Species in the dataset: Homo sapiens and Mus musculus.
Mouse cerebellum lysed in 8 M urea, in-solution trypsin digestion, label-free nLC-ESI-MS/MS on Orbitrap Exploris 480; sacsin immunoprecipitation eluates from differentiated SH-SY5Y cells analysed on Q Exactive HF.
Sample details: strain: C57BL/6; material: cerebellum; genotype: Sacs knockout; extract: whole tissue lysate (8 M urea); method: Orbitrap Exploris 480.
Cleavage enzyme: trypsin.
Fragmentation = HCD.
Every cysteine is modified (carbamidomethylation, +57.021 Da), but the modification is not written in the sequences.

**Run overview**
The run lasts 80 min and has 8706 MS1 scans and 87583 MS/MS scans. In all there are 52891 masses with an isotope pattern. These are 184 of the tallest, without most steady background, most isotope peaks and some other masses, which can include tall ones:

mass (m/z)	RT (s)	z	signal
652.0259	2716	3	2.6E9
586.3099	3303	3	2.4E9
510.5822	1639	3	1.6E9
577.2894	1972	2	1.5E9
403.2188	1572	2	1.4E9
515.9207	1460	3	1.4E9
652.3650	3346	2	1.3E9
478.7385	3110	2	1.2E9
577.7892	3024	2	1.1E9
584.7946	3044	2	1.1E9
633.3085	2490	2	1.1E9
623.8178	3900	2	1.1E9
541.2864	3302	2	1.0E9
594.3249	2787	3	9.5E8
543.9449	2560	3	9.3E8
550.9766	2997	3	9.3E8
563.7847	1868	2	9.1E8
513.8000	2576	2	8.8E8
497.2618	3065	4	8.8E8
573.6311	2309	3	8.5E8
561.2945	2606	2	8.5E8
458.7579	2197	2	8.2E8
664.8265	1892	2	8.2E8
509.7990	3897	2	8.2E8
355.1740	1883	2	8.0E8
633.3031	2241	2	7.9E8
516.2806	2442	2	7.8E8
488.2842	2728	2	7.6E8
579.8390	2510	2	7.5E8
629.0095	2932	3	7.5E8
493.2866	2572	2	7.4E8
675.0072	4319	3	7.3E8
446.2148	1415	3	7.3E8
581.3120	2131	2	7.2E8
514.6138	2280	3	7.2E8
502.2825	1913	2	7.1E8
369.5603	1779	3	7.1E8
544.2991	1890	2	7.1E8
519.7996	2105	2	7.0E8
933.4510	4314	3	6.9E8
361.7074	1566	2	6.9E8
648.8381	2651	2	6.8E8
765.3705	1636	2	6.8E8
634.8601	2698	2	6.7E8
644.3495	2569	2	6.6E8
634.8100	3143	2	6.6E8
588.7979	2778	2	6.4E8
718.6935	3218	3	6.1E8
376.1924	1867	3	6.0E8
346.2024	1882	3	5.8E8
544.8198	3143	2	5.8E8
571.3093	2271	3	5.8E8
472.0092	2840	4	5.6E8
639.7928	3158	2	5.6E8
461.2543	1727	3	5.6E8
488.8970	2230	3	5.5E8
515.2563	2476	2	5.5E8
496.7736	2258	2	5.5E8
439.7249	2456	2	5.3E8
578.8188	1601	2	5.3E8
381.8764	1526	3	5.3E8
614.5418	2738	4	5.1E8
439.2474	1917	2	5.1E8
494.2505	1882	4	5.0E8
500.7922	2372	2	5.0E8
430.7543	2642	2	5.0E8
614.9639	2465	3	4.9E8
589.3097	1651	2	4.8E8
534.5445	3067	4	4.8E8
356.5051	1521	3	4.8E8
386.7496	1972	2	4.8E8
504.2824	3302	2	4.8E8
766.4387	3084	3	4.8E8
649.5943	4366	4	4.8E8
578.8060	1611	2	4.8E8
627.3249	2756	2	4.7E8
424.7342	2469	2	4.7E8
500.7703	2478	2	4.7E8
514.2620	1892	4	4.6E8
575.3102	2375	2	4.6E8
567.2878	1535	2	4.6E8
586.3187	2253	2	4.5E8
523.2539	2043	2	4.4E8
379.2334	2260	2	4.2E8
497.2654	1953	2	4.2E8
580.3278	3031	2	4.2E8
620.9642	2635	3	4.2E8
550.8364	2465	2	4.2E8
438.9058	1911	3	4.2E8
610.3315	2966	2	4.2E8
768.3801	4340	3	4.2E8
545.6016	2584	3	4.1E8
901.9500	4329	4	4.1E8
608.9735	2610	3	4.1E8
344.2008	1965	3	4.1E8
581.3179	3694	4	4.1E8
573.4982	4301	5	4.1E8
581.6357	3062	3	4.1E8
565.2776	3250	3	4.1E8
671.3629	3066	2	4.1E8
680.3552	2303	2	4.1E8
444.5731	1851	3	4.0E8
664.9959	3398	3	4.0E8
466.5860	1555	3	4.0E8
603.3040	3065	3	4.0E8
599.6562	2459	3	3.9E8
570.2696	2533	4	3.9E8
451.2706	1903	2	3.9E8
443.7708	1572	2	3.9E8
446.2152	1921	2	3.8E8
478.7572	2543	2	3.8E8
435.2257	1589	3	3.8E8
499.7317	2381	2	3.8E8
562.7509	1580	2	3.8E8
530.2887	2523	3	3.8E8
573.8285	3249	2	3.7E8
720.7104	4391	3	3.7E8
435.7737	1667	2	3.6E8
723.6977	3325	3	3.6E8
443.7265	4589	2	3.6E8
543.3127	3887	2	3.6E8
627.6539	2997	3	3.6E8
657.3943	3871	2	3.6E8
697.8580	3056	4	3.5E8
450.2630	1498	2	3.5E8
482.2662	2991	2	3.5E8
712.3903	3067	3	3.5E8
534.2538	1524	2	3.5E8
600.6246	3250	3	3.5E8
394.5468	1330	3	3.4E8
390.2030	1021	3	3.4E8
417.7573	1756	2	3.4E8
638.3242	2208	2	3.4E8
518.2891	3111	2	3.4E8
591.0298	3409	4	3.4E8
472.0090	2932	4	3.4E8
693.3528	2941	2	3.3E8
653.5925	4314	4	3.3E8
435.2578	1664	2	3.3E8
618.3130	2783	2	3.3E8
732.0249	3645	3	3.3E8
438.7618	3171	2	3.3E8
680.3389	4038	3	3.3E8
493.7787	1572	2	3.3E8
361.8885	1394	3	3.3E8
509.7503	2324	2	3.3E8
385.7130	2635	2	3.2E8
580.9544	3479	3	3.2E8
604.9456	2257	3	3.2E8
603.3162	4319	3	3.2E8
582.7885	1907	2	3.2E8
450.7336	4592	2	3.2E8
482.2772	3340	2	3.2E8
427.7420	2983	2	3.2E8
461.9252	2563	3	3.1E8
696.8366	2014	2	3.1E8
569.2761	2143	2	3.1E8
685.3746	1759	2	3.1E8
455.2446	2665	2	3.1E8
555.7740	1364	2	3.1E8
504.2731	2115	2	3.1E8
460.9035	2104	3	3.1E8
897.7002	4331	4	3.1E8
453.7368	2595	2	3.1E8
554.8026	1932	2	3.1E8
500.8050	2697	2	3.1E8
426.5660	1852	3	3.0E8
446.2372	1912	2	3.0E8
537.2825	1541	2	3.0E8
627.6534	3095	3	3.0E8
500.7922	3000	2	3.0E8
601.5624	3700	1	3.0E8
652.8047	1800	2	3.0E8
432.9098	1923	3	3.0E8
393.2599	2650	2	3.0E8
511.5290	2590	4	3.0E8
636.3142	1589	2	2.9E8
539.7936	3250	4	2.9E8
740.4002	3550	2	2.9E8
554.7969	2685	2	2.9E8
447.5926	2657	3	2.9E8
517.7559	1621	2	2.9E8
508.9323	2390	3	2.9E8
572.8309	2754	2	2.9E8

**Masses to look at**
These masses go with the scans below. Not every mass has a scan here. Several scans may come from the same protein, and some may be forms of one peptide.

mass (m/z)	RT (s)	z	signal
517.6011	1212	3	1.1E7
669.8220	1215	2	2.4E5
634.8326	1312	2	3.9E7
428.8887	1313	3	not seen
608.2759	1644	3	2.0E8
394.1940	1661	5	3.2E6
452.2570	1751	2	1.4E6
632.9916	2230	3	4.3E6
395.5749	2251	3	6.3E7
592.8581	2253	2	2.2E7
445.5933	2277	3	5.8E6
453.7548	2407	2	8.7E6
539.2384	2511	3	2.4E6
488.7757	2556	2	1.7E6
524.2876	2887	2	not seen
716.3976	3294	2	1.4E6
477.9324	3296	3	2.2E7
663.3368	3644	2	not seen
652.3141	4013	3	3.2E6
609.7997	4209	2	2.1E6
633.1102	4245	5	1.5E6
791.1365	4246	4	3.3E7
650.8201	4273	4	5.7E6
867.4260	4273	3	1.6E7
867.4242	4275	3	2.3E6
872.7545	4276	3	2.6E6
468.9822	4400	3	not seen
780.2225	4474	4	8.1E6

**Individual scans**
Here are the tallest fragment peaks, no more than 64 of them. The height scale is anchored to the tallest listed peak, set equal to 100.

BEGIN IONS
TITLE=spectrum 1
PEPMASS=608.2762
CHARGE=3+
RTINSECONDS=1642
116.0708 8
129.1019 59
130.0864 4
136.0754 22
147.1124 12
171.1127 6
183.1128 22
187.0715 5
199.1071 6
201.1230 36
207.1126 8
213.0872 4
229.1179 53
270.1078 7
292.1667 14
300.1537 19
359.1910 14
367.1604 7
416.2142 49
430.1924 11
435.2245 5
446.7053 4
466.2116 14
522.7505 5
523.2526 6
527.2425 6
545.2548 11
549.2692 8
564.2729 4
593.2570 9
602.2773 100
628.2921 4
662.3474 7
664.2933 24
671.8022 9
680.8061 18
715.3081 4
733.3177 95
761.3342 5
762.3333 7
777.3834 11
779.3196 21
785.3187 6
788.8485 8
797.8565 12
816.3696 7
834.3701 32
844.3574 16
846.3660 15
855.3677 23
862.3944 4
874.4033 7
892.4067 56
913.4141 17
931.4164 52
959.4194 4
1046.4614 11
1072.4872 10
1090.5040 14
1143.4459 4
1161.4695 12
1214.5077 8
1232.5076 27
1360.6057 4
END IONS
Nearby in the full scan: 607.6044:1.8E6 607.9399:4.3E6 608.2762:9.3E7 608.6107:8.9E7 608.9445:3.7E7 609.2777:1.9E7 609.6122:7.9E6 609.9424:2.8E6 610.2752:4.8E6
Ions assigned: y1 (147.1124), y3 (359.1910), y4 (416.2142), y5 (545.2548), y6 (602.2773), y7 (733.3177), y7++ (367.1604), y8 (834.3701), y9 (931.4164), y9++ (466.2116), y11 (1161.4695), y12 (1232.5076), y13 (1360.6057), y13++ (680.8061), y14++ (762.3333), y15++ (797.8565), y16++ (855.3677), b2 (229.1179), b3 (300.1537), b6 (662.3474), b7 (777.3834), b8 (892.4067), b8++ (446.7053), b10 (1090.5040), y1-H2O (129.1019), y1-NH3 (130.0864), y5-H2O (527.2425), y7-H2O (715.3081), y9-H2O (913.4141), y12-H2O (1214.5077), y13-H2O++ (671.8022), y15-H2O++ (788.8485), y16-H2O++ (846.3660), b10-H2O (1072.4872), a2 (201.1230), internal PT-CO (171.1127), internal DA (187.0715), internal PT (199.1071), internal DP (213.0872), internal GPD (270.1078), internal YK (292.1667), internal KADD (430.1924), imm Y (136.0754)
Interpretation: LDAYKADDPTMGEGPDK
ID confidence: confident, 99%
Competing matches: none

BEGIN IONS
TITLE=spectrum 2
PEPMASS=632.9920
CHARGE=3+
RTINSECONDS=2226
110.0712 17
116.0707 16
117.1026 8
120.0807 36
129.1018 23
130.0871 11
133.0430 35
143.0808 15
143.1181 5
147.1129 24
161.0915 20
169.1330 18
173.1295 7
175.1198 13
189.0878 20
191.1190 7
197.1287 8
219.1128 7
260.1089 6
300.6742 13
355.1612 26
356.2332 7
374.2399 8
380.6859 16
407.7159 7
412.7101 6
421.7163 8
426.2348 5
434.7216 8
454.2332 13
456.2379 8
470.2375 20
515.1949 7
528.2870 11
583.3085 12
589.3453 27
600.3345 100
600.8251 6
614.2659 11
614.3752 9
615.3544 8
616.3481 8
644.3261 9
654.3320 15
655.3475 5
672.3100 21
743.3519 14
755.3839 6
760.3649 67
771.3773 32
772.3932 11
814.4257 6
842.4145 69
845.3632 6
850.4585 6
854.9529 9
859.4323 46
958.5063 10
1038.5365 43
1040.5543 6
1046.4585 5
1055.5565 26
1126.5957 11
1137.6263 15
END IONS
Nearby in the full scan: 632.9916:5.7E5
Ions assigned: y1 (147.1129), y3 (374.2399), y5 (600.3345), y5++ (300.6742), y6 (760.3649), y6++ (380.6859), y7 (859.4323), y8 (958.5063), y9 (1055.5565), y9++ (528.2870), y10 (1126.5957), y15++ (854.9529), b2 (189.0878), b6 (672.3100), b7 (771.3773), b8 (842.4145), b8++ (421.7163), b9++ (470.2375), b10 (1038.5365), y1-H2O (129.1018), y1-NH3 (130.0871), y5-NH3 (583.3085), b8-H2O++ (412.7101), a2 (161.0915), a8 (814.4257), internal PV-CO (169.1330), internal PV (197.1287), internal VC (260.1089), internal PEQ (355.1612), internal PEQV (454.2332), internal CPEQ (515.1949), imm H (110.0712), imm F (120.0807), imm C(cam) (133.0430)
Interpretation: STFQAHVAPVVCPEQVK
ID confidence: confident, 99%
Competing matches: none

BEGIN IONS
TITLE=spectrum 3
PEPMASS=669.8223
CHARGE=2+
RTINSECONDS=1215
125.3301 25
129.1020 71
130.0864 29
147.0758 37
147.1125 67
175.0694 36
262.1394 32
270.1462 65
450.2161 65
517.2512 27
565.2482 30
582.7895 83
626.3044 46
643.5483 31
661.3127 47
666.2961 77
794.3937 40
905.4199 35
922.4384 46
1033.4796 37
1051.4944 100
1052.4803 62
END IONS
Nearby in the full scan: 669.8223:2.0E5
Ions assigned: y1 (147.1125), y2 (262.1394), y4 (450.2161), y5 (565.2482), y6 (666.2961), y7 (794.3937), y8 (922.4384), y9 (1051.4944), y10++ (582.7895), y11++ (626.3044), b2 (175.0694), y1-H2O (129.1020), y1-NH3 (130.0864), y8-NH3 (905.4199), y9-H2O (1033.4796), y9-H2O++ (517.2512), b3-H2O (270.1462), a2 (147.0758), prec-NH3++ (661.3127)
Interpretation: SSIEQKTDTSDK
ID confidence: confident, 99%
Competing matches: none

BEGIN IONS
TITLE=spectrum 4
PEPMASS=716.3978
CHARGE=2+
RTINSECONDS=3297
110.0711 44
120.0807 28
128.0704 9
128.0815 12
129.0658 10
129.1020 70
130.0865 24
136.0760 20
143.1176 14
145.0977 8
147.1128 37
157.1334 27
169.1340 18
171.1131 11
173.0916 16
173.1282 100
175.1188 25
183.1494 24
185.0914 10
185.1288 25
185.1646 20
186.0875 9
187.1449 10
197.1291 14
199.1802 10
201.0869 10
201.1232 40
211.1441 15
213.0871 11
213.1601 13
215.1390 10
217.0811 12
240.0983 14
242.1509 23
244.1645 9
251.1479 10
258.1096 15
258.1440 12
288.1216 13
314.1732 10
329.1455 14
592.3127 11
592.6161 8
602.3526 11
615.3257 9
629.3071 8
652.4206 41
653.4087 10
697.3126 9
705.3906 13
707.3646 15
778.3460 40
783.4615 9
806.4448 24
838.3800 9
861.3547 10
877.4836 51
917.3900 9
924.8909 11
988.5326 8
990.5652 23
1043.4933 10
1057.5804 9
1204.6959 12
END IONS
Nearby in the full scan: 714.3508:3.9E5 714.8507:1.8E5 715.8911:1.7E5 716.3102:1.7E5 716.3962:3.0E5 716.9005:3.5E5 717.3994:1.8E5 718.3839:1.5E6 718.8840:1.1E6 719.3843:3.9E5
Ions assigned: y1 (147.1128), y5 (592.3127), y6 (705.3906), y7 (806.4448), y8 (877.4836), y9 (990.5652), b2 (185.1288), b3 (314.1732), y1-H2O (129.1020), y1-NH3 (130.0865), y11-H2O++ (615.3257), a2 (157.1334), internal AEQ (329.1455)
Interpretation: LAEQIATLCATLK
ID confidence: confident, 99%
Competing matches: none

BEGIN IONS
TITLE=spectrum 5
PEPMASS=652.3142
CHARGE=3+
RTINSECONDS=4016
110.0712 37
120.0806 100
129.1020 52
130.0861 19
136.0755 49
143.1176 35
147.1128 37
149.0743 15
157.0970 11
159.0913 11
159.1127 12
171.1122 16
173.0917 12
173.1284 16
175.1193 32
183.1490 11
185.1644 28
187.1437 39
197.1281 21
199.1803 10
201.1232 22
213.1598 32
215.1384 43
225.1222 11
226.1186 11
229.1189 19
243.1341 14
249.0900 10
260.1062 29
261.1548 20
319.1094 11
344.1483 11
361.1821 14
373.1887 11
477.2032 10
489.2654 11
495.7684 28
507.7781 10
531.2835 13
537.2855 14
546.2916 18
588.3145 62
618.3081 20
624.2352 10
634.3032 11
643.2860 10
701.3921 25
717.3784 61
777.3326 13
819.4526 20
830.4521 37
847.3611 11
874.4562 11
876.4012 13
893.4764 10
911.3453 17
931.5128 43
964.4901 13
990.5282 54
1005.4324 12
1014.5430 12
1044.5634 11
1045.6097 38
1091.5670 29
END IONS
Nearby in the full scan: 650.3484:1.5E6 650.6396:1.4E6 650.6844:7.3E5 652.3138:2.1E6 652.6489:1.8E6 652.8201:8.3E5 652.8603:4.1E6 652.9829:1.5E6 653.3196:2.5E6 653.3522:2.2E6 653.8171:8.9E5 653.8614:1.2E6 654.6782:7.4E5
Ions assigned: y1 (147.1128), y2 (261.1548), y4 (489.2654), y5 (618.3081), y6 (717.3784), y7 (830.4521), y8 (931.5128), b2 (249.0900), b4 (477.2032), b5 (624.2352), b8 (911.3453), y1-H2O (129.1020), y1-NH3 (130.0861)
Interpretation: M[+15.9949]TDIM[+15.9949]TEGITIVEDINK
ID confidence: confident, 99%
Competing matches: none

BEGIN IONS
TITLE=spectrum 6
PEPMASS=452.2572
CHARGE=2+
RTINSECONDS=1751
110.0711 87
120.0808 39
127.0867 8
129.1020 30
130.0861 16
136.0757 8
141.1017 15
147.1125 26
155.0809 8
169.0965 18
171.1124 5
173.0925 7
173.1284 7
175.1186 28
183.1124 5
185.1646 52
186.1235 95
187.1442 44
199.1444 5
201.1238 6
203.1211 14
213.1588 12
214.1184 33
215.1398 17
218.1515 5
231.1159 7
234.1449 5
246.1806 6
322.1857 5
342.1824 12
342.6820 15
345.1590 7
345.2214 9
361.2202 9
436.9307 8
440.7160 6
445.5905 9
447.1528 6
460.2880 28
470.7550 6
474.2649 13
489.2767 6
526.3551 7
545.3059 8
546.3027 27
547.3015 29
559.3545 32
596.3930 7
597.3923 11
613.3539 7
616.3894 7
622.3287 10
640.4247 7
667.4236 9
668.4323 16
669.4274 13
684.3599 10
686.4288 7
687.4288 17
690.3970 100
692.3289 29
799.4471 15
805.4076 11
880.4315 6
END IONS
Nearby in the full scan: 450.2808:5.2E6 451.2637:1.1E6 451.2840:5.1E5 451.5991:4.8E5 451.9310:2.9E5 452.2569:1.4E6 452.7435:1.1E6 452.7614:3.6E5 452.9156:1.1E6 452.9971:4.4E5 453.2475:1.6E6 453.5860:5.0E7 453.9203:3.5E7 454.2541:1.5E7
Ions assigned: y1 (175.1186), y3 (361.2202), y4 (460.2880), y5 (559.3545), y6 (690.3970), b2 (214.1184), b3 (345.1590), a2 (186.1235)
Interpretation: NVMVVVSR
ID confidence: confident, 99%
Competing matches: none

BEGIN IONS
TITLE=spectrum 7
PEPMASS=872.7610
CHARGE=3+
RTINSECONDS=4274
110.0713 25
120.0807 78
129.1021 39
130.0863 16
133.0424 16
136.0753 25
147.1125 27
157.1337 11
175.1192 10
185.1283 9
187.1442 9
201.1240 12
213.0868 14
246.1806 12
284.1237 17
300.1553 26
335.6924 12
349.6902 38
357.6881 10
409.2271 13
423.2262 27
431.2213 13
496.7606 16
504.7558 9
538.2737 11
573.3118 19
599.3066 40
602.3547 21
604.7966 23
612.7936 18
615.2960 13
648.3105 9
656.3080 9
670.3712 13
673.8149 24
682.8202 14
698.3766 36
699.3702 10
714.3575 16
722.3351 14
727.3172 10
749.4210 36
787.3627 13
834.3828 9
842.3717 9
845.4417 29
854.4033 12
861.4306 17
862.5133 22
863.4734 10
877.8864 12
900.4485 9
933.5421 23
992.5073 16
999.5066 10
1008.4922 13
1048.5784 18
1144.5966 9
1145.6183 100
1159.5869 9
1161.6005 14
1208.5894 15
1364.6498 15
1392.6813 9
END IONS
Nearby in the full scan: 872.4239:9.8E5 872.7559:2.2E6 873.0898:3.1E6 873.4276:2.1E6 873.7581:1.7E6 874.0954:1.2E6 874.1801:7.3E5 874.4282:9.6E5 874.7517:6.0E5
Ions assigned: nothing assigned
Interpretation: unknown

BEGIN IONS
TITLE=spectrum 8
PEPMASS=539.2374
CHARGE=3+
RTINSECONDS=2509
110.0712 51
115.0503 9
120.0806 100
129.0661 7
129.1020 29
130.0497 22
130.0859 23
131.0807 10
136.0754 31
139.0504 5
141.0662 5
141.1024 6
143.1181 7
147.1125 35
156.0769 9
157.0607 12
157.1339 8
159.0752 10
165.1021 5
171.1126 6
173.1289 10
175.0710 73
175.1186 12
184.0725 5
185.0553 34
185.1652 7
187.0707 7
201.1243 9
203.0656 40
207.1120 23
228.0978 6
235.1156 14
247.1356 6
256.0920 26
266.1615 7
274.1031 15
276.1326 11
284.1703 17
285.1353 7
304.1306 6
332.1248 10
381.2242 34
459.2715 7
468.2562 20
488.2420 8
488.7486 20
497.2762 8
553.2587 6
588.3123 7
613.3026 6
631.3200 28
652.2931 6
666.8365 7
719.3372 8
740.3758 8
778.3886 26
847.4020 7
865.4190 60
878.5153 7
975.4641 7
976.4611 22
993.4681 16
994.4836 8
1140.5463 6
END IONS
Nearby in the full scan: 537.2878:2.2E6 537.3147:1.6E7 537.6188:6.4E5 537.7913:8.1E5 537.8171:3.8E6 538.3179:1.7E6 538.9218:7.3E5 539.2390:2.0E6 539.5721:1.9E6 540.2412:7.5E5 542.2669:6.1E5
Ions assigned: y1 (147.1125), y2 (284.1703), y3 (381.2242), y4 (468.2562), y5 (631.3200), y6 (778.3886), y7 (865.4190), y9 (1140.5463), b2 (203.0656), b3 (274.1031), y1-H2O (129.1020), y1-NH3 (130.0859), y2-H2O (266.1615), y5-H2O (613.3026), y7-H2O (847.4020), y8-H2O (975.4641), y8-H2O++ (488.2420), b2-H2O (185.0553), b3-H2O (256.0920), a2 (175.0710), internal SA-CO (131.0807), internal SA-H2O (141.0662), internal SA (159.0752), internal AD (187.0707), internal FQ (276.1326), imm H (110.0712), imm F (120.0806), imm Y (136.0754)
Interpretation: DSADSFQSFYSPHK
ID confidence: confident, 99%
Competing matches: none

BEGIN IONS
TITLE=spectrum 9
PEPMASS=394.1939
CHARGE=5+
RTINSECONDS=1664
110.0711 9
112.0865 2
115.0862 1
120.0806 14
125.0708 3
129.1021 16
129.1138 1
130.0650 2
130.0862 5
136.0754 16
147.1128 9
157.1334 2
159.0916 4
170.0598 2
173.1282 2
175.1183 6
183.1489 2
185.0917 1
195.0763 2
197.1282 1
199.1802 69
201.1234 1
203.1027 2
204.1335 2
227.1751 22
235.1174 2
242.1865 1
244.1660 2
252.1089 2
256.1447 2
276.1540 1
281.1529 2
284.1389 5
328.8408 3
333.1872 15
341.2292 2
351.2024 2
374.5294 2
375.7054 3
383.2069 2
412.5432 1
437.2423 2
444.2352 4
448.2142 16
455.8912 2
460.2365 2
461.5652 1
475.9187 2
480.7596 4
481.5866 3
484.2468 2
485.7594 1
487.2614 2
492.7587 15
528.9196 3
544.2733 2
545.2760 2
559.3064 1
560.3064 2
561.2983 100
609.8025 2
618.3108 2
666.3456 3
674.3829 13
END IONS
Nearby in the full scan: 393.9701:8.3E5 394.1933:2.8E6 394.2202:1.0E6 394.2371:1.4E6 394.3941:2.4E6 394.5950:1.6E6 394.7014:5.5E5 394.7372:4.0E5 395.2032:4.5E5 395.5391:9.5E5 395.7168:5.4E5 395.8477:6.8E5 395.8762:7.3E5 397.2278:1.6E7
Ions assigned: y1 (175.1183), y3+++ (130.0862), y6++ (375.7054), y7++ (444.2352), y8++ (492.7587), y8+++ (328.8408), y9++ (561.2983), y9+++ (374.5294), y10++ (618.3108), y10+++ (412.5432), y11+++ (461.5652), y13+++ (528.9196), b2 (284.1389), b3 (383.2069), y8-NH3++ (484.2468), y10-NH3++ (609.8025), a2 (256.1447), internal HP (235.1174), internal NH (252.1089), imm H (110.0711), imm R-NH3 (112.0865), imm F (120.0806), imm R (129.1138), imm Y (136.0754), imm W (159.0916)
Interpretation: PWVSDFNHPHYQAGRR
ID confidence: confident, 99%
Competing matches: none

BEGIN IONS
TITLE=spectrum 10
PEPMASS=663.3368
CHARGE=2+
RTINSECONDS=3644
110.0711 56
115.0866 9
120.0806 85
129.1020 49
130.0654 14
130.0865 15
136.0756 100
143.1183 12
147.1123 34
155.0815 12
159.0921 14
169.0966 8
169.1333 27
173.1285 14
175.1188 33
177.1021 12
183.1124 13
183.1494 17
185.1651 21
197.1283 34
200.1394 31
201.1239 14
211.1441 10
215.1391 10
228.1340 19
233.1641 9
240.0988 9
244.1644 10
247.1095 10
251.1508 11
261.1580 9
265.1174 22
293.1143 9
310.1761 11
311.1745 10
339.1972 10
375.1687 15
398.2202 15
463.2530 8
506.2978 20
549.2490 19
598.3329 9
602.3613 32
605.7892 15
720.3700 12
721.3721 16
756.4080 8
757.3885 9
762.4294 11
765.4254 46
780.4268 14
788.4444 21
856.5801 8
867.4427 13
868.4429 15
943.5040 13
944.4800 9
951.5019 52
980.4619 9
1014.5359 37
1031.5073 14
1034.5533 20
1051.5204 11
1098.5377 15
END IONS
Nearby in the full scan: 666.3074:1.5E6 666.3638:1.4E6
Ions assigned: y1 (175.1188), y6 (602.3613), y7 (765.4254), y8 (951.5019), y9 (1098.5377), b2 (228.1340), b3 (375.1687), a2 (200.1394), imm Y (136.0756), imm W (159.0921)
Interpretation: NLM[+15.9949]WYGVLGTR
ID confidence: confident, 99%
Competing matches: none

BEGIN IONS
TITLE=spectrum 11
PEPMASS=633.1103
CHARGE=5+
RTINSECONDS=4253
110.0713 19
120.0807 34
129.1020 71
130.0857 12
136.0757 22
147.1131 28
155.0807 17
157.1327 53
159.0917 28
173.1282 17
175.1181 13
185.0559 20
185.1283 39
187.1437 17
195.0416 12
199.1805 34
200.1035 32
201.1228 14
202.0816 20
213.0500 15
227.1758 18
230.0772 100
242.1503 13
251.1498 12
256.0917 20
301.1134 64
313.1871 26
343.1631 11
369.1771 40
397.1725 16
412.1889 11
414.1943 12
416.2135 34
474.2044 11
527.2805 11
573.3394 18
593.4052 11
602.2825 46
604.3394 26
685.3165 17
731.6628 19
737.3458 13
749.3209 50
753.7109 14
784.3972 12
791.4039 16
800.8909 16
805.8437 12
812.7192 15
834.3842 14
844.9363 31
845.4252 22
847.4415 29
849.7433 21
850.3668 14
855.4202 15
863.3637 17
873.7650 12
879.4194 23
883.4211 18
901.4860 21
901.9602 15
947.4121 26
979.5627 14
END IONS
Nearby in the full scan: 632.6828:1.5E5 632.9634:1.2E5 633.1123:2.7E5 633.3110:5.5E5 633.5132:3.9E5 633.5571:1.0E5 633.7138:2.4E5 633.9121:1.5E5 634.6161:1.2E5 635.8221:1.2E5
Relative to scan 1, this peptide measures about 1338.71 Da heavier. Recurring here: scan 1's y1, y4 and y6.
Ions assigned: y1 (147.1131), y4 (416.2135), y6 (602.2825), y7 (749.3209), y8 (850.3668), y9 (947.4121), y9++ (474.2044), y15++ (805.8437), y16++ (863.3637), y20+++ (737.3458), y22+++ (812.7192), y23+++ (855.4202), b2 (230.0772), b3 (301.1134), b4 (414.1943), b5 (527.2805), y1-H2O (129.1020), y1-NH3 (130.0857), y7-CH4SO (685.3165), b2-NH3 (213.0500), b4-NH3 (397.1725), a2 (202.0816), internal LAQ (313.1871), imm Y (136.0757)
Interpretation: DNALLAQLIQDKLDAYKADDPTM[+15.9949]GEGPDK
ID confidence: confident, 99%
Competing matches: none

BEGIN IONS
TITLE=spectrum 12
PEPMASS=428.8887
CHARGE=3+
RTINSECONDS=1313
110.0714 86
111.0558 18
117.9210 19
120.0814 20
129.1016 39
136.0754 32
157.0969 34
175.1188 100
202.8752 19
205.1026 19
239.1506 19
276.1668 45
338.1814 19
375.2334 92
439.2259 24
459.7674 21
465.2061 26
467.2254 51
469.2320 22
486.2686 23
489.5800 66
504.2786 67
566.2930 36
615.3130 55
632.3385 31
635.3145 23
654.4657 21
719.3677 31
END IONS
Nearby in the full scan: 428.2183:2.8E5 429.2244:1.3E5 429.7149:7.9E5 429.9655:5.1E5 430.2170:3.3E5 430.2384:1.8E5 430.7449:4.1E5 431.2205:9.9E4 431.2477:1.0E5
Ions assigned: y1 (175.1188), y2 (276.1668), y3 (375.2334), y4 (504.2786), y5 (632.3385), y6 (719.3677), b3 (338.1814), b4 (467.2254), b5 (566.2930), y4-H2O (486.2686), y5-NH3 (615.3130), b6-H2O (635.3145), a2 (239.1506), imm H (110.0714)
Interpretation: H[+15.9949]IAEVSQEVTR
ID confidence: leaning, 70%
Competing matches: none

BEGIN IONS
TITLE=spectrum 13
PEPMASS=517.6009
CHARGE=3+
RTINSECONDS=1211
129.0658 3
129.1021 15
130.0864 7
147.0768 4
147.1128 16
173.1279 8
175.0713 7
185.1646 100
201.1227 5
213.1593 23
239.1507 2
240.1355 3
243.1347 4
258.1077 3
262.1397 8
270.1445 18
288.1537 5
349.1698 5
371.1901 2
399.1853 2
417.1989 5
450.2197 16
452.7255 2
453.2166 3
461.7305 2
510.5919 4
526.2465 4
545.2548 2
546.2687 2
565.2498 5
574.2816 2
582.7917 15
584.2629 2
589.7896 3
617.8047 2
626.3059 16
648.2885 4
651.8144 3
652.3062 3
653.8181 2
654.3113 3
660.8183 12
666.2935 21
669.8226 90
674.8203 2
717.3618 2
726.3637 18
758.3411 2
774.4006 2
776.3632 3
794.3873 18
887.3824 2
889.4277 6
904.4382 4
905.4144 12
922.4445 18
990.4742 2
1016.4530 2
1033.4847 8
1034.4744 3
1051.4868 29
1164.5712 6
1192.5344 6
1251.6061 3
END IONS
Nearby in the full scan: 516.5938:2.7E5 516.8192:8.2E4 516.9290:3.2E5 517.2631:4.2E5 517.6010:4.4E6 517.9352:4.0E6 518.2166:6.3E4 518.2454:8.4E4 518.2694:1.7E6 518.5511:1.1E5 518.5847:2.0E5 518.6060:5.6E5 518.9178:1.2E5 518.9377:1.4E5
Compared with scan 3, the neutral mass is about 212.15 Da heavier. Recurring here: that scan's y4, y5, y6, y7, y8, y9, y10++ and y11++.
Ions assigned: y1 (147.1128), y2 (262.1397), y3 (349.1698), y4 (450.2197), y5 (565.2498), y6 (666.2935), y7 (794.3873), y8 (922.4445), y8++ (461.7305), y9 (1051.4868), y9++ (526.2465), y10 (1164.5712), y10++ (582.7917), y11 (1251.6061), y11++ (626.3059), y12++ (669.8226), y13++ (726.3637), b2 (213.1593), y1-H2O (129.1021), y1-NH3 (130.0864), y6-H2O (648.2885), y8-H2O (904.4382), y8-NH3 (905.4144), y8-H2O++ (452.7255), y8-NH3++ (453.2166), y9-H2O (1033.4847), y10-NH3++ (574.2816), y12-H2O++ (660.8183), y13-H2O++ (717.3618), a2 (185.1646), internal SS-CO (147.0768), internal IS-CO (173.1279), internal SS (175.0713), internal IS (201.1227), internal IE (243.1347), internal EQ (258.1077), internal ISS-H2O (270.1445), internal ISS (288.1537), internal IEQ (371.1901), internal SSIE (417.1989)
Interpretation: VISSIEQKTDTSDK
ID confidence: confident, 99%
Competing matches: none

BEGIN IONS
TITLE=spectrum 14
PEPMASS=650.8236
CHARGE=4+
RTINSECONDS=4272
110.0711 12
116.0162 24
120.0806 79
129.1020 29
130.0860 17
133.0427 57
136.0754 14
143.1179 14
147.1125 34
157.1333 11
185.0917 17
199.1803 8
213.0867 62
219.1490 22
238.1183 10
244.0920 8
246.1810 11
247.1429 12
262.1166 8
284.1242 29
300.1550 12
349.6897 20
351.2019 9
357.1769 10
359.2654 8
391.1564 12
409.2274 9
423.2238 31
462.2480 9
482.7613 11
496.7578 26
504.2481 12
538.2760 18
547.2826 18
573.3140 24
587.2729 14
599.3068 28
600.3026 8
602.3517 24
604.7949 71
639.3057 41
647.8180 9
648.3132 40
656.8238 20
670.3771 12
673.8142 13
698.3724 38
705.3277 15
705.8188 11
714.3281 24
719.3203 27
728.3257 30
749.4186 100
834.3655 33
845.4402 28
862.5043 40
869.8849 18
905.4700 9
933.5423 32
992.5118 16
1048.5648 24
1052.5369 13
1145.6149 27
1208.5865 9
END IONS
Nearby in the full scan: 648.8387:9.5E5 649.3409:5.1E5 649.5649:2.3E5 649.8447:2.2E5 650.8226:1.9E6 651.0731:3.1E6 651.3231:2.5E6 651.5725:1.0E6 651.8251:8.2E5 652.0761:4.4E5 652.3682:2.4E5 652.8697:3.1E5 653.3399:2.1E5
Ions assigned: y1 (147.1125), y2 (246.1810), y3 (359.2654), y5 (602.3517), y6 (749.4186), y7 (862.5043), y8 (933.5423), y9 (1048.5648), y10 (1145.6149), y10++ (573.3140), b4 (462.2480), b5 (599.3068), b5++ (300.1550), b6 (698.3724), b6++ (349.6897), b7 (845.4402), b7++ (423.2238), b8 (992.5118), b8++ (496.7578), b9++ (547.2826), b10 (1208.5865), b10++ (604.7949), b11++ (648.3132), b12++ (728.3257), b14++ (834.3655), b15++ (869.8849), y1-H2O (129.1020), y1-NH3 (130.0860), b9-H2O++ (538.2760), b11-H2O++ (639.3057), b12-H2O++ (719.3203), a6 (670.3771), internal PD-CO (185.0917), internal PD (213.0867), internal VF-CO (219.1490), internal NE (244.0920), internal VF (247.1429), internal FN (262.1166), internal PDA (284.1242), internal NEL (357.1769), internal LFNE (504.2481), imm H (110.0711), imm F (120.0806), imm C(cam) (133.0427), imm Y (136.0754)
Interpretation: YRAAHVFFTDSCPDALFNELVK
ID confidence: fairly confident, 90%
Competing matches: none

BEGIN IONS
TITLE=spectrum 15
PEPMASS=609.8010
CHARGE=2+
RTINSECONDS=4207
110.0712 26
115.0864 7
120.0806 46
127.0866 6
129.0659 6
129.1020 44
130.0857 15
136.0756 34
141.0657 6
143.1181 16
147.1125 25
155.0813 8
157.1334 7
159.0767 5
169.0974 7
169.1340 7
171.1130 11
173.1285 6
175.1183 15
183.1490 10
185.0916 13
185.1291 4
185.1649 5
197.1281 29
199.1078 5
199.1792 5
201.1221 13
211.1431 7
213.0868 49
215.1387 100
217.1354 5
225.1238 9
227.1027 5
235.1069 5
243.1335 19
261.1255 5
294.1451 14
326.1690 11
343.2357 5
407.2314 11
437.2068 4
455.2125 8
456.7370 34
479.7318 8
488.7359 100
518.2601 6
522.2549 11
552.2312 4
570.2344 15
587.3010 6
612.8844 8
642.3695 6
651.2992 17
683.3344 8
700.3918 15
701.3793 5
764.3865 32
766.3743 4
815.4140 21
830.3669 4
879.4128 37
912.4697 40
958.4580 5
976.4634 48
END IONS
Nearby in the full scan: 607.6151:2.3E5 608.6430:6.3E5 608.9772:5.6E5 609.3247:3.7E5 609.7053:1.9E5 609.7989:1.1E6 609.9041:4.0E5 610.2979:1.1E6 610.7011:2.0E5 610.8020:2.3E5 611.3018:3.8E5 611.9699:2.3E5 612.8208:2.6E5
Ions assigned: y1 (147.1125), y2 (294.1451), y3 (407.2314), y4 (522.2549), y5 (651.2992), y6 (764.3865), y7 (879.4128), y8 (976.4634), y8++ (488.7359), b2 (243.1335), b4 (455.2125), y1-H2O (129.1020), y1-NH3 (130.0857), y3-CH4SO (343.2357), y5-CH4SO (587.3010), y7-CH4SO (815.4140), y8-CH4SO (912.4697), y8-H2O (958.4580), y8-CH4SO++ (456.7370), y8-H2O++ (479.7318), b2-H2O (225.1238), b4-H2O (437.2068), a2 (215.1387), internal LP-CO (183.1490), internal PD-CO (185.0916), internal LP (211.1431), internal PD (213.0868), internal LM[+15.9949] (261.1255), internal LPD (326.1690)
Interpretation: ELPDLEDLM[+15.9949]K
ID confidence: confident, 99%
Competing matches: none

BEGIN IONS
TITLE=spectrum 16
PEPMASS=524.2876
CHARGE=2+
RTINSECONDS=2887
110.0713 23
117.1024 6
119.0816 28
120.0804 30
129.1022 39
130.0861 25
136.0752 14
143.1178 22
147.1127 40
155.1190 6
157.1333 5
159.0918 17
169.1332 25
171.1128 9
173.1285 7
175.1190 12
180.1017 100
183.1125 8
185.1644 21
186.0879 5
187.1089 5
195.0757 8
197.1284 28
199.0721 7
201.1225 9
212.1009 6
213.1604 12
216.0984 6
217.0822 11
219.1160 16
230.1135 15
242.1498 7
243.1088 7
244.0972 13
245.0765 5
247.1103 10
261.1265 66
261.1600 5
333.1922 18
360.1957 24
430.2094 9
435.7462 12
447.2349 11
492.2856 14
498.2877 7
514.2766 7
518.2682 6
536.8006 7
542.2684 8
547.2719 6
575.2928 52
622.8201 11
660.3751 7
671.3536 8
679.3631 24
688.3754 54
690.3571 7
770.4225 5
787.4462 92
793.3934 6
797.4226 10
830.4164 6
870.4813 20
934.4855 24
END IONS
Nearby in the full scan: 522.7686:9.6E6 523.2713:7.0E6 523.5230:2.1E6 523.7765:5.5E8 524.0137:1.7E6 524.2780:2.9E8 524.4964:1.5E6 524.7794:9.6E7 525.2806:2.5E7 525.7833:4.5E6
Ions assigned: y1 (147.1127), y2 (333.1922), y3 (447.2349), y4 (518.2682), y5 (575.2928), y6 (688.3754), y7 (787.4462), y8 (934.4855), b2 (261.1265), b3 (360.1957), y1-H2O (129.1022), y1-NH3 (130.0861), y3-NH3 (430.2094), y6-NH3 (671.3536), y7-NH3 (770.4225), y8-CH4SO (870.4813), b2-CH4SO (197.1284), prec-CH4SO++ (492.2856), internal LGA (242.1498), internal GAN (243.1088), imm W (159.0918)
Interpretation: IM[+15.9949]VLGANWK
ID confidence: confident, 99%
Competing matches: none

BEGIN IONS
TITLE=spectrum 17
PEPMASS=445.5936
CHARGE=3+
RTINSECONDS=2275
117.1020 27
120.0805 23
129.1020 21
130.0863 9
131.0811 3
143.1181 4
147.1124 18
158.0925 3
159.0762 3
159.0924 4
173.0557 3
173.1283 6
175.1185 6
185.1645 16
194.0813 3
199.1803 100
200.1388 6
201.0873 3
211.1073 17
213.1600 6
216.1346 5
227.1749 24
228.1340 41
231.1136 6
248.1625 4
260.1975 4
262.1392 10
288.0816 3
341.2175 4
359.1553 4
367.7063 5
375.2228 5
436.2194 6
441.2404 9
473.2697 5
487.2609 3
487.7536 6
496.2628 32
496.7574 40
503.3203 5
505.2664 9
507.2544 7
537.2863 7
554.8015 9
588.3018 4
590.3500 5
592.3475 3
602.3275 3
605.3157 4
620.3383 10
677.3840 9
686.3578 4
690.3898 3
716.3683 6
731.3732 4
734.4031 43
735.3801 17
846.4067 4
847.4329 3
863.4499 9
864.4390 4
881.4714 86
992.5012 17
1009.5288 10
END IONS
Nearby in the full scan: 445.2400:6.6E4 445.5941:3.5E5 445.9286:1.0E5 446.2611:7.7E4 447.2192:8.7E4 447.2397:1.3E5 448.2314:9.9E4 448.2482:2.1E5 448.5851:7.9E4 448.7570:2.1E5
Ions assigned: y1 (147.1124), y2 (262.1392), y3 (375.2228), y4 (503.3203), y5 (590.3500), y6 (677.3840), y7 (734.4031), y7++ (367.7063), y8 (881.4714), y8++ (441.2404), y9 (1009.5288), y9++ (505.2664), y10++ (554.8015), b2 (227.1749), y1-H2O (129.1020), y1-NH3 (130.0863), y8-NH3 (864.4390), y9-NH3 (992.5012), y9-H2O++ (496.2628), y9-NH3++ (496.7574), a2 (199.1803), internal IV-CO (185.1645), internal VQ-CO (200.1388), internal IV (213.1600), internal SK (216.1346), internal VQ (228.1340), internal IVQ (341.2175), imm F (120.0805)
Interpretation: LIVQFGSSKIDK
ID confidence: confident, 99%
Competing matches: none

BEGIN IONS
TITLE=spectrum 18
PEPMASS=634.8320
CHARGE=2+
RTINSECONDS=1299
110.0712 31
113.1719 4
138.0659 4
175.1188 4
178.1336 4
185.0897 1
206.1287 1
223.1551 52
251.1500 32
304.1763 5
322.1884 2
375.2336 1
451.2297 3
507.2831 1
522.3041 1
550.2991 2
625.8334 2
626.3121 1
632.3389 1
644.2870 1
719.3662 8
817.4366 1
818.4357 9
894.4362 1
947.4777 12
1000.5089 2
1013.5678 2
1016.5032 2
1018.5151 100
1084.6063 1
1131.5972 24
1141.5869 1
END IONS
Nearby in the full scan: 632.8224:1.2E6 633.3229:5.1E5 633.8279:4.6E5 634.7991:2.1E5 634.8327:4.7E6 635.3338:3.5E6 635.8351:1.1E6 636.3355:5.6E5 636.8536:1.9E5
Ions assigned: y1 (175.1188), y3 (375.2336), y5 (632.3389), y6 (719.3662), y7 (818.4357), y8 (947.4777), y9 (1018.5151), y10 (1131.5972), b2 (251.1500), b3 (322.1884), b4 (451.2297), b5 (550.2991), b8 (894.4362), y9-H2O (1000.5089), b3-H2O (304.1763), a2 (223.1551), a5 (522.3041), prec-H2O++ (625.8334), prec-NH3++ (626.3121), imm H (110.0712)
Interpretation: HIAEVSQEVTR
ID confidence: confident, 99%
Competing matches: none

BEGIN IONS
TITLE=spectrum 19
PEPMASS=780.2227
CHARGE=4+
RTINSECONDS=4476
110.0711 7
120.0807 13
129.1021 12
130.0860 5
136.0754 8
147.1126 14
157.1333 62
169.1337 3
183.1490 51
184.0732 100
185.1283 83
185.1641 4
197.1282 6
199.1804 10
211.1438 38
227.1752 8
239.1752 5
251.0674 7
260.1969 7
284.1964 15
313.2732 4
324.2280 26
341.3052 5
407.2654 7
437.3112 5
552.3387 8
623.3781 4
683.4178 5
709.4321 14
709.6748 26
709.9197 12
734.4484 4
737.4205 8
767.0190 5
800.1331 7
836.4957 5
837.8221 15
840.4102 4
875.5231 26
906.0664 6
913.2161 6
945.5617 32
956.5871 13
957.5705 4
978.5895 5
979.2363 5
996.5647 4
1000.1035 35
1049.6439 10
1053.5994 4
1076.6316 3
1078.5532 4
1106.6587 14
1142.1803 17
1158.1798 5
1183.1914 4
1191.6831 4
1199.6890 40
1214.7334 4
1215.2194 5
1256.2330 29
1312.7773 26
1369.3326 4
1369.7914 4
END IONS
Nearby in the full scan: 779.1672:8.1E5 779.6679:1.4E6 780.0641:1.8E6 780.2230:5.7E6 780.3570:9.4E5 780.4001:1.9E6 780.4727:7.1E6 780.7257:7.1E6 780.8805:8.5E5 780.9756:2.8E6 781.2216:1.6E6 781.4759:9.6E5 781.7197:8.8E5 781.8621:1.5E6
Ions assigned: y1 (147.1126), y2 (260.1969), y3 (407.2654), y5 (683.4178), y12++ (767.0190), y14++ (906.0664), y15++ (956.5871), y16++ (1000.1035), y17++ (1049.6439), y18++ (1106.6587), y19++ (1142.1803), y20++ (1199.6890), y20+++ (800.1331), y21++ (1256.2330), y21+++ (837.8221), y22++ (1312.7773), y22+++ (875.5231), y23++ (1369.3326), y23+++ (913.2161), y24+++ (945.5617), y25+++ (978.5895), b2 (185.1283), b3 (284.1964), y1-H2O (129.1021), y1-NH3 (130.0860), a2 (157.1333), internal VP-CO (169.1337), internal PI-CO (183.1490), internal VP (197.1282), internal IL-CO (199.1804), internal PI (211.1438), internal IL (227.1752), internal PIL (324.2280), internal PILL (437.3112), internal PILLD (552.3387), internal PILLDA (623.3781), imm F (120.0807), imm Y (136.0754)
Interpretation: AIVPILLDANVSTYDKIRIILLYIFLK
ID confidence: confident, 99%
Competing matches: none

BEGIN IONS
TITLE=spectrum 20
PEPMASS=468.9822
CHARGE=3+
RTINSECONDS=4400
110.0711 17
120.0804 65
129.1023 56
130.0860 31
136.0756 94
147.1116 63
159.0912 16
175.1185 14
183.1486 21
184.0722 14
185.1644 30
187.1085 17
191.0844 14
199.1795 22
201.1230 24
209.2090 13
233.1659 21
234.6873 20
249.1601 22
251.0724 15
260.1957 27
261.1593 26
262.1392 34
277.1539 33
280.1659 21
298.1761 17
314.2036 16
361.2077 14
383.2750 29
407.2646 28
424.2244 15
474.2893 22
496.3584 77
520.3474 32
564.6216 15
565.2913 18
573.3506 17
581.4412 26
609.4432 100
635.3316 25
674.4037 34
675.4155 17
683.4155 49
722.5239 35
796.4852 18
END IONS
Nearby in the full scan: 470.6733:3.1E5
Compared with scan 19, this peptide measures about 1712.94 Da lighter. Recurring here: scan 19's y1, y2, y3 and y5.
Ions assigned: y1 (147.1116), y2 (260.1957), y3 (407.2646), y4 (520.3474), y5 (683.4155), y6 (796.4852), b3 (383.2750), b4 (496.3584), b5 (609.4432), b6 (722.5239), y1-H2O (129.1023), y1-NH3 (130.0860), internal IF-CO (233.1659), internal LY-CO (249.1601), internal IF (261.1593), internal LY (277.1539), internal YIF (424.2244), imm F (120.0804), imm Y (136.0756)
Interpretation: IRIILLYIFLK
ID confidence: confident, 99%
Competing matches: none

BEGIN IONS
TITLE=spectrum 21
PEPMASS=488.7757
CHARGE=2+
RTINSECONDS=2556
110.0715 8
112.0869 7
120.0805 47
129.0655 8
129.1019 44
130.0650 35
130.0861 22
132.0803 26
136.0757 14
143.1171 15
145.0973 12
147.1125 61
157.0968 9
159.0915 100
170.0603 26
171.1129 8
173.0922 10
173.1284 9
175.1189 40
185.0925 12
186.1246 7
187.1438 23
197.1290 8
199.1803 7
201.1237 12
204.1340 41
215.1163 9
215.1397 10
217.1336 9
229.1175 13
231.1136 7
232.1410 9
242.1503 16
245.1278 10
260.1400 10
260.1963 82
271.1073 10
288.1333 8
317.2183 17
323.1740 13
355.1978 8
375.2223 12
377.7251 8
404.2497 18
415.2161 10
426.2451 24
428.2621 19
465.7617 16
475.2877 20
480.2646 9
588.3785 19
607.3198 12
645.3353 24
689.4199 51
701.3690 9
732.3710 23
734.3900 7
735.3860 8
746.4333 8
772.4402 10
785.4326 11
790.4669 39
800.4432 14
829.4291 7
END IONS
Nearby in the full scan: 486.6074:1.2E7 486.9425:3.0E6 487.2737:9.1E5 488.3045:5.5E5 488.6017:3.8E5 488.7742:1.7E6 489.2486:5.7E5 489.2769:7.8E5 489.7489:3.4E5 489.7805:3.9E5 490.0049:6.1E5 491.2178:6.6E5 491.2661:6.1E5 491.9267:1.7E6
Ions assigned: y1 (147.1125), y2 (204.1340), y3 (317.2183), y4 (404.2497), y5 (475.2877), y7 (689.4199), y8 (790.4669), b2 (288.1333), y1-H2O (129.1019), y1-NH3 (130.0861), y2-H2O (186.1246), a2 (260.1400), prec-NH3++ (480.2646), imm W (159.0915)
Interpretation: WTTLASIGK
ID confidence: confident, 99%
Competing matches: none

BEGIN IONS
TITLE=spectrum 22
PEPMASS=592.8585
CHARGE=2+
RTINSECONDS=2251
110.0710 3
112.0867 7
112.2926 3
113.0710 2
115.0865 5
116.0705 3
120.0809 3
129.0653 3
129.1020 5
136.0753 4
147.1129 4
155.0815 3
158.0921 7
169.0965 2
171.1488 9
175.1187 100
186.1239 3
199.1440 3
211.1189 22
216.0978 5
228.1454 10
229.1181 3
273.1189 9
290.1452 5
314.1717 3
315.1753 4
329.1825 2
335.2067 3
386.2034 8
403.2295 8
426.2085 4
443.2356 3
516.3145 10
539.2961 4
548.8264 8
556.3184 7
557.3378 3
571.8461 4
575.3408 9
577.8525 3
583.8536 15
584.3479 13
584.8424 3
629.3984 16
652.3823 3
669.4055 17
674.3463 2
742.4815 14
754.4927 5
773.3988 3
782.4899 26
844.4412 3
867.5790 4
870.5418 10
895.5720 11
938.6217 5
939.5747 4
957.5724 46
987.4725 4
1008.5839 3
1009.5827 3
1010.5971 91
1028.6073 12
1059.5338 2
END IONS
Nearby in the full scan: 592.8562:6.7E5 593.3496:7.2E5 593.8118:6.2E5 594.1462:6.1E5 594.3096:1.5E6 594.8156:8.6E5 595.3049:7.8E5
Ions assigned: y1 (175.1187), y2 (290.1452), y3 (403.2295), y4 (516.3145), y5 (629.3984), y6 (742.4815), y7 (870.5418), y8 (957.5724), y9++ (557.3378), b2 (228.1454), b3 (315.1753), b4 (443.2356), b5 (556.3184), b6 (669.4055), b6++ (335.2067), b7 (782.4899), b8 (895.5720), b9 (1010.5971), y1-NH3 (158.0921), y2-NH3 (273.1189), y3-NH3 (386.2034), y9-NH3++ (548.8264), b2-NH3 (211.1189), b4-NH3 (426.2085), b5-NH3 (539.2961), b6-NH3 (652.3823), a7 (754.4927), a8 (867.5790), prec-H2O++ (583.8536), prec-NH3++ (584.3479), internal SQ (216.0978), internal LD (229.1181), internal SQL (329.1825), imm R-NH3 (112.0867)
Interpretation: ARSQLLILDR
ID confidence: confident, 99%
Competing matches: none

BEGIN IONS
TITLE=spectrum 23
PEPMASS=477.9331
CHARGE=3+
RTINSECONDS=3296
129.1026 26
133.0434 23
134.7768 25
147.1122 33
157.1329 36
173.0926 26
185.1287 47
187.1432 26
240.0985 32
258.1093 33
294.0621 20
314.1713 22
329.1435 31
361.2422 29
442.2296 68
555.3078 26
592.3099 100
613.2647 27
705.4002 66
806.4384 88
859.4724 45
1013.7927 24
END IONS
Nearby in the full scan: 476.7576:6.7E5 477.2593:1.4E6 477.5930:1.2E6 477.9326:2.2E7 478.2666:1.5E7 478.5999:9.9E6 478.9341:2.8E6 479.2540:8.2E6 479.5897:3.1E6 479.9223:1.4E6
The same neutral mass as scan 4, in a different charge state and at about the same time. Recurring here: scan 4's b2, b3, y1, y5, y6 and y7.
Ions assigned: y1 (147.1122), y3 (361.2422), y5 (592.3099), y6 (705.4002), y7 (806.4384), b2 (185.1287), b3 (314.1713), b4 (442.2296), b5 (555.3078), y1-H2O (129.1026), y8-H2O (859.4724), a2 (157.1329), internal AT (173.0926), internal EQ-H2O (240.0985), internal EQ (258.1093), internal AEQ (329.1435), imm C(cam) (133.0434)
Interpretation: LAEQIATLCATLK
ID confidence: confident, 99%
Competing matches: none

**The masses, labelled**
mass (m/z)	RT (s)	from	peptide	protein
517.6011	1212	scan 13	VISSIEQKTDTSDK	Ywhaq
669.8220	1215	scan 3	SSIEQKTDTSDK	Ywhaq
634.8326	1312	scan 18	HIAEVSQEVTR	Stxbp1
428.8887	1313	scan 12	H[+15.9949]IAEVSQEVTR (uncertain)	Stxbp1, if the peptide is right
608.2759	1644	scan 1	LDAYKADDPTMGEGPDK	Stxbp1
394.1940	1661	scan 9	PWVSDFNHPHYQAGRR	Cndp2
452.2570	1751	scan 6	NVMVVVSR	Impact
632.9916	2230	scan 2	STFQAHVAPVVCPEQVK	Impact
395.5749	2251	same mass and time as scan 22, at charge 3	ARSQLLILDR	Stxbp1
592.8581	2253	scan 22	ARSQLLILDR	Stxbp1
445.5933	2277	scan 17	LIVQFGSSKIDK	Wars1
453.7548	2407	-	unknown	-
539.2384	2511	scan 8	DSADSFQSFYSPHK	Stxbp1
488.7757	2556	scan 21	WTTLASIGK	Dgkh (or a close relative)
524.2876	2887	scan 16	IM[+15.9949]VLGANWK	Sec14l2
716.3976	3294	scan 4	LAEQIATLCATLK	Stxbp1
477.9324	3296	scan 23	LAEQIATLCATLK	Stxbp1
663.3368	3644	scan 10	NLM[+15.9949]WYGVLGTR	Dgkh
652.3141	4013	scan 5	M[+15.9949]TDIM[+15.9949]TEGITIVEDINK	Stxbp1
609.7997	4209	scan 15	ELPDLEDLM[+15.9949]K	Glod4
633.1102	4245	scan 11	DNALLAQLIQDKLDAYKADDPTM[+15.9949]GEGPDK	Stxbp1
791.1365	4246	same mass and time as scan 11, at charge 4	DNALLAQLIQDKLDAYKADDPTM[+15.9949]GEGPDK	Stxbp1
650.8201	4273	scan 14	YRAAHVFFTDSCPDALFNELVK	Stxbp1
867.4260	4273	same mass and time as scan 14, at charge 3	YRAAHVFFTDSCPDALFNELVK	Stxbp1
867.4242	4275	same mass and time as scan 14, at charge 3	YRAAHVFFTDSCPDALFNELVK	Stxbp1
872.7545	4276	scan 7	unknown	-
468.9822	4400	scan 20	IRIILLYIFLK	Stxbp1
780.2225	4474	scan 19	AIVPILLDANVSTYDKIRIILLYIFLK	Stxbp1

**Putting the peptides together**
- Scans 1, 4, 5, 8, 11, 14, 18, 19, 20, 22 and 23: 10 peptides of Syntaxin-binding protein 1 (Stxbp1, O08599). These scans cover residues 47-63, 99-120, 148-161, 172-184, 197-235, 295-305 and 389-415 of its 594 residues. Scan 12 may belong here too.
- Scans 2 and 6: 2 peptides of Protein IMPACT (Impact, O55091). These scans cover residues 183-199 and 258-265 of its 318 residues.
- Scans 3 and 13: 2 peptides of 14-3-3 protein theta (Ywhaq, P68254). These scans cover residues 61-74 of its 245 residues.
- Scans 10 and 21: 2 peptides of Diacylglycerol kinase eta (Dgkh, D3YXJ0). These scans cover residues 224-232 and 796-806 of its 1211 residues. 1 of the peptides could also come from a close relative.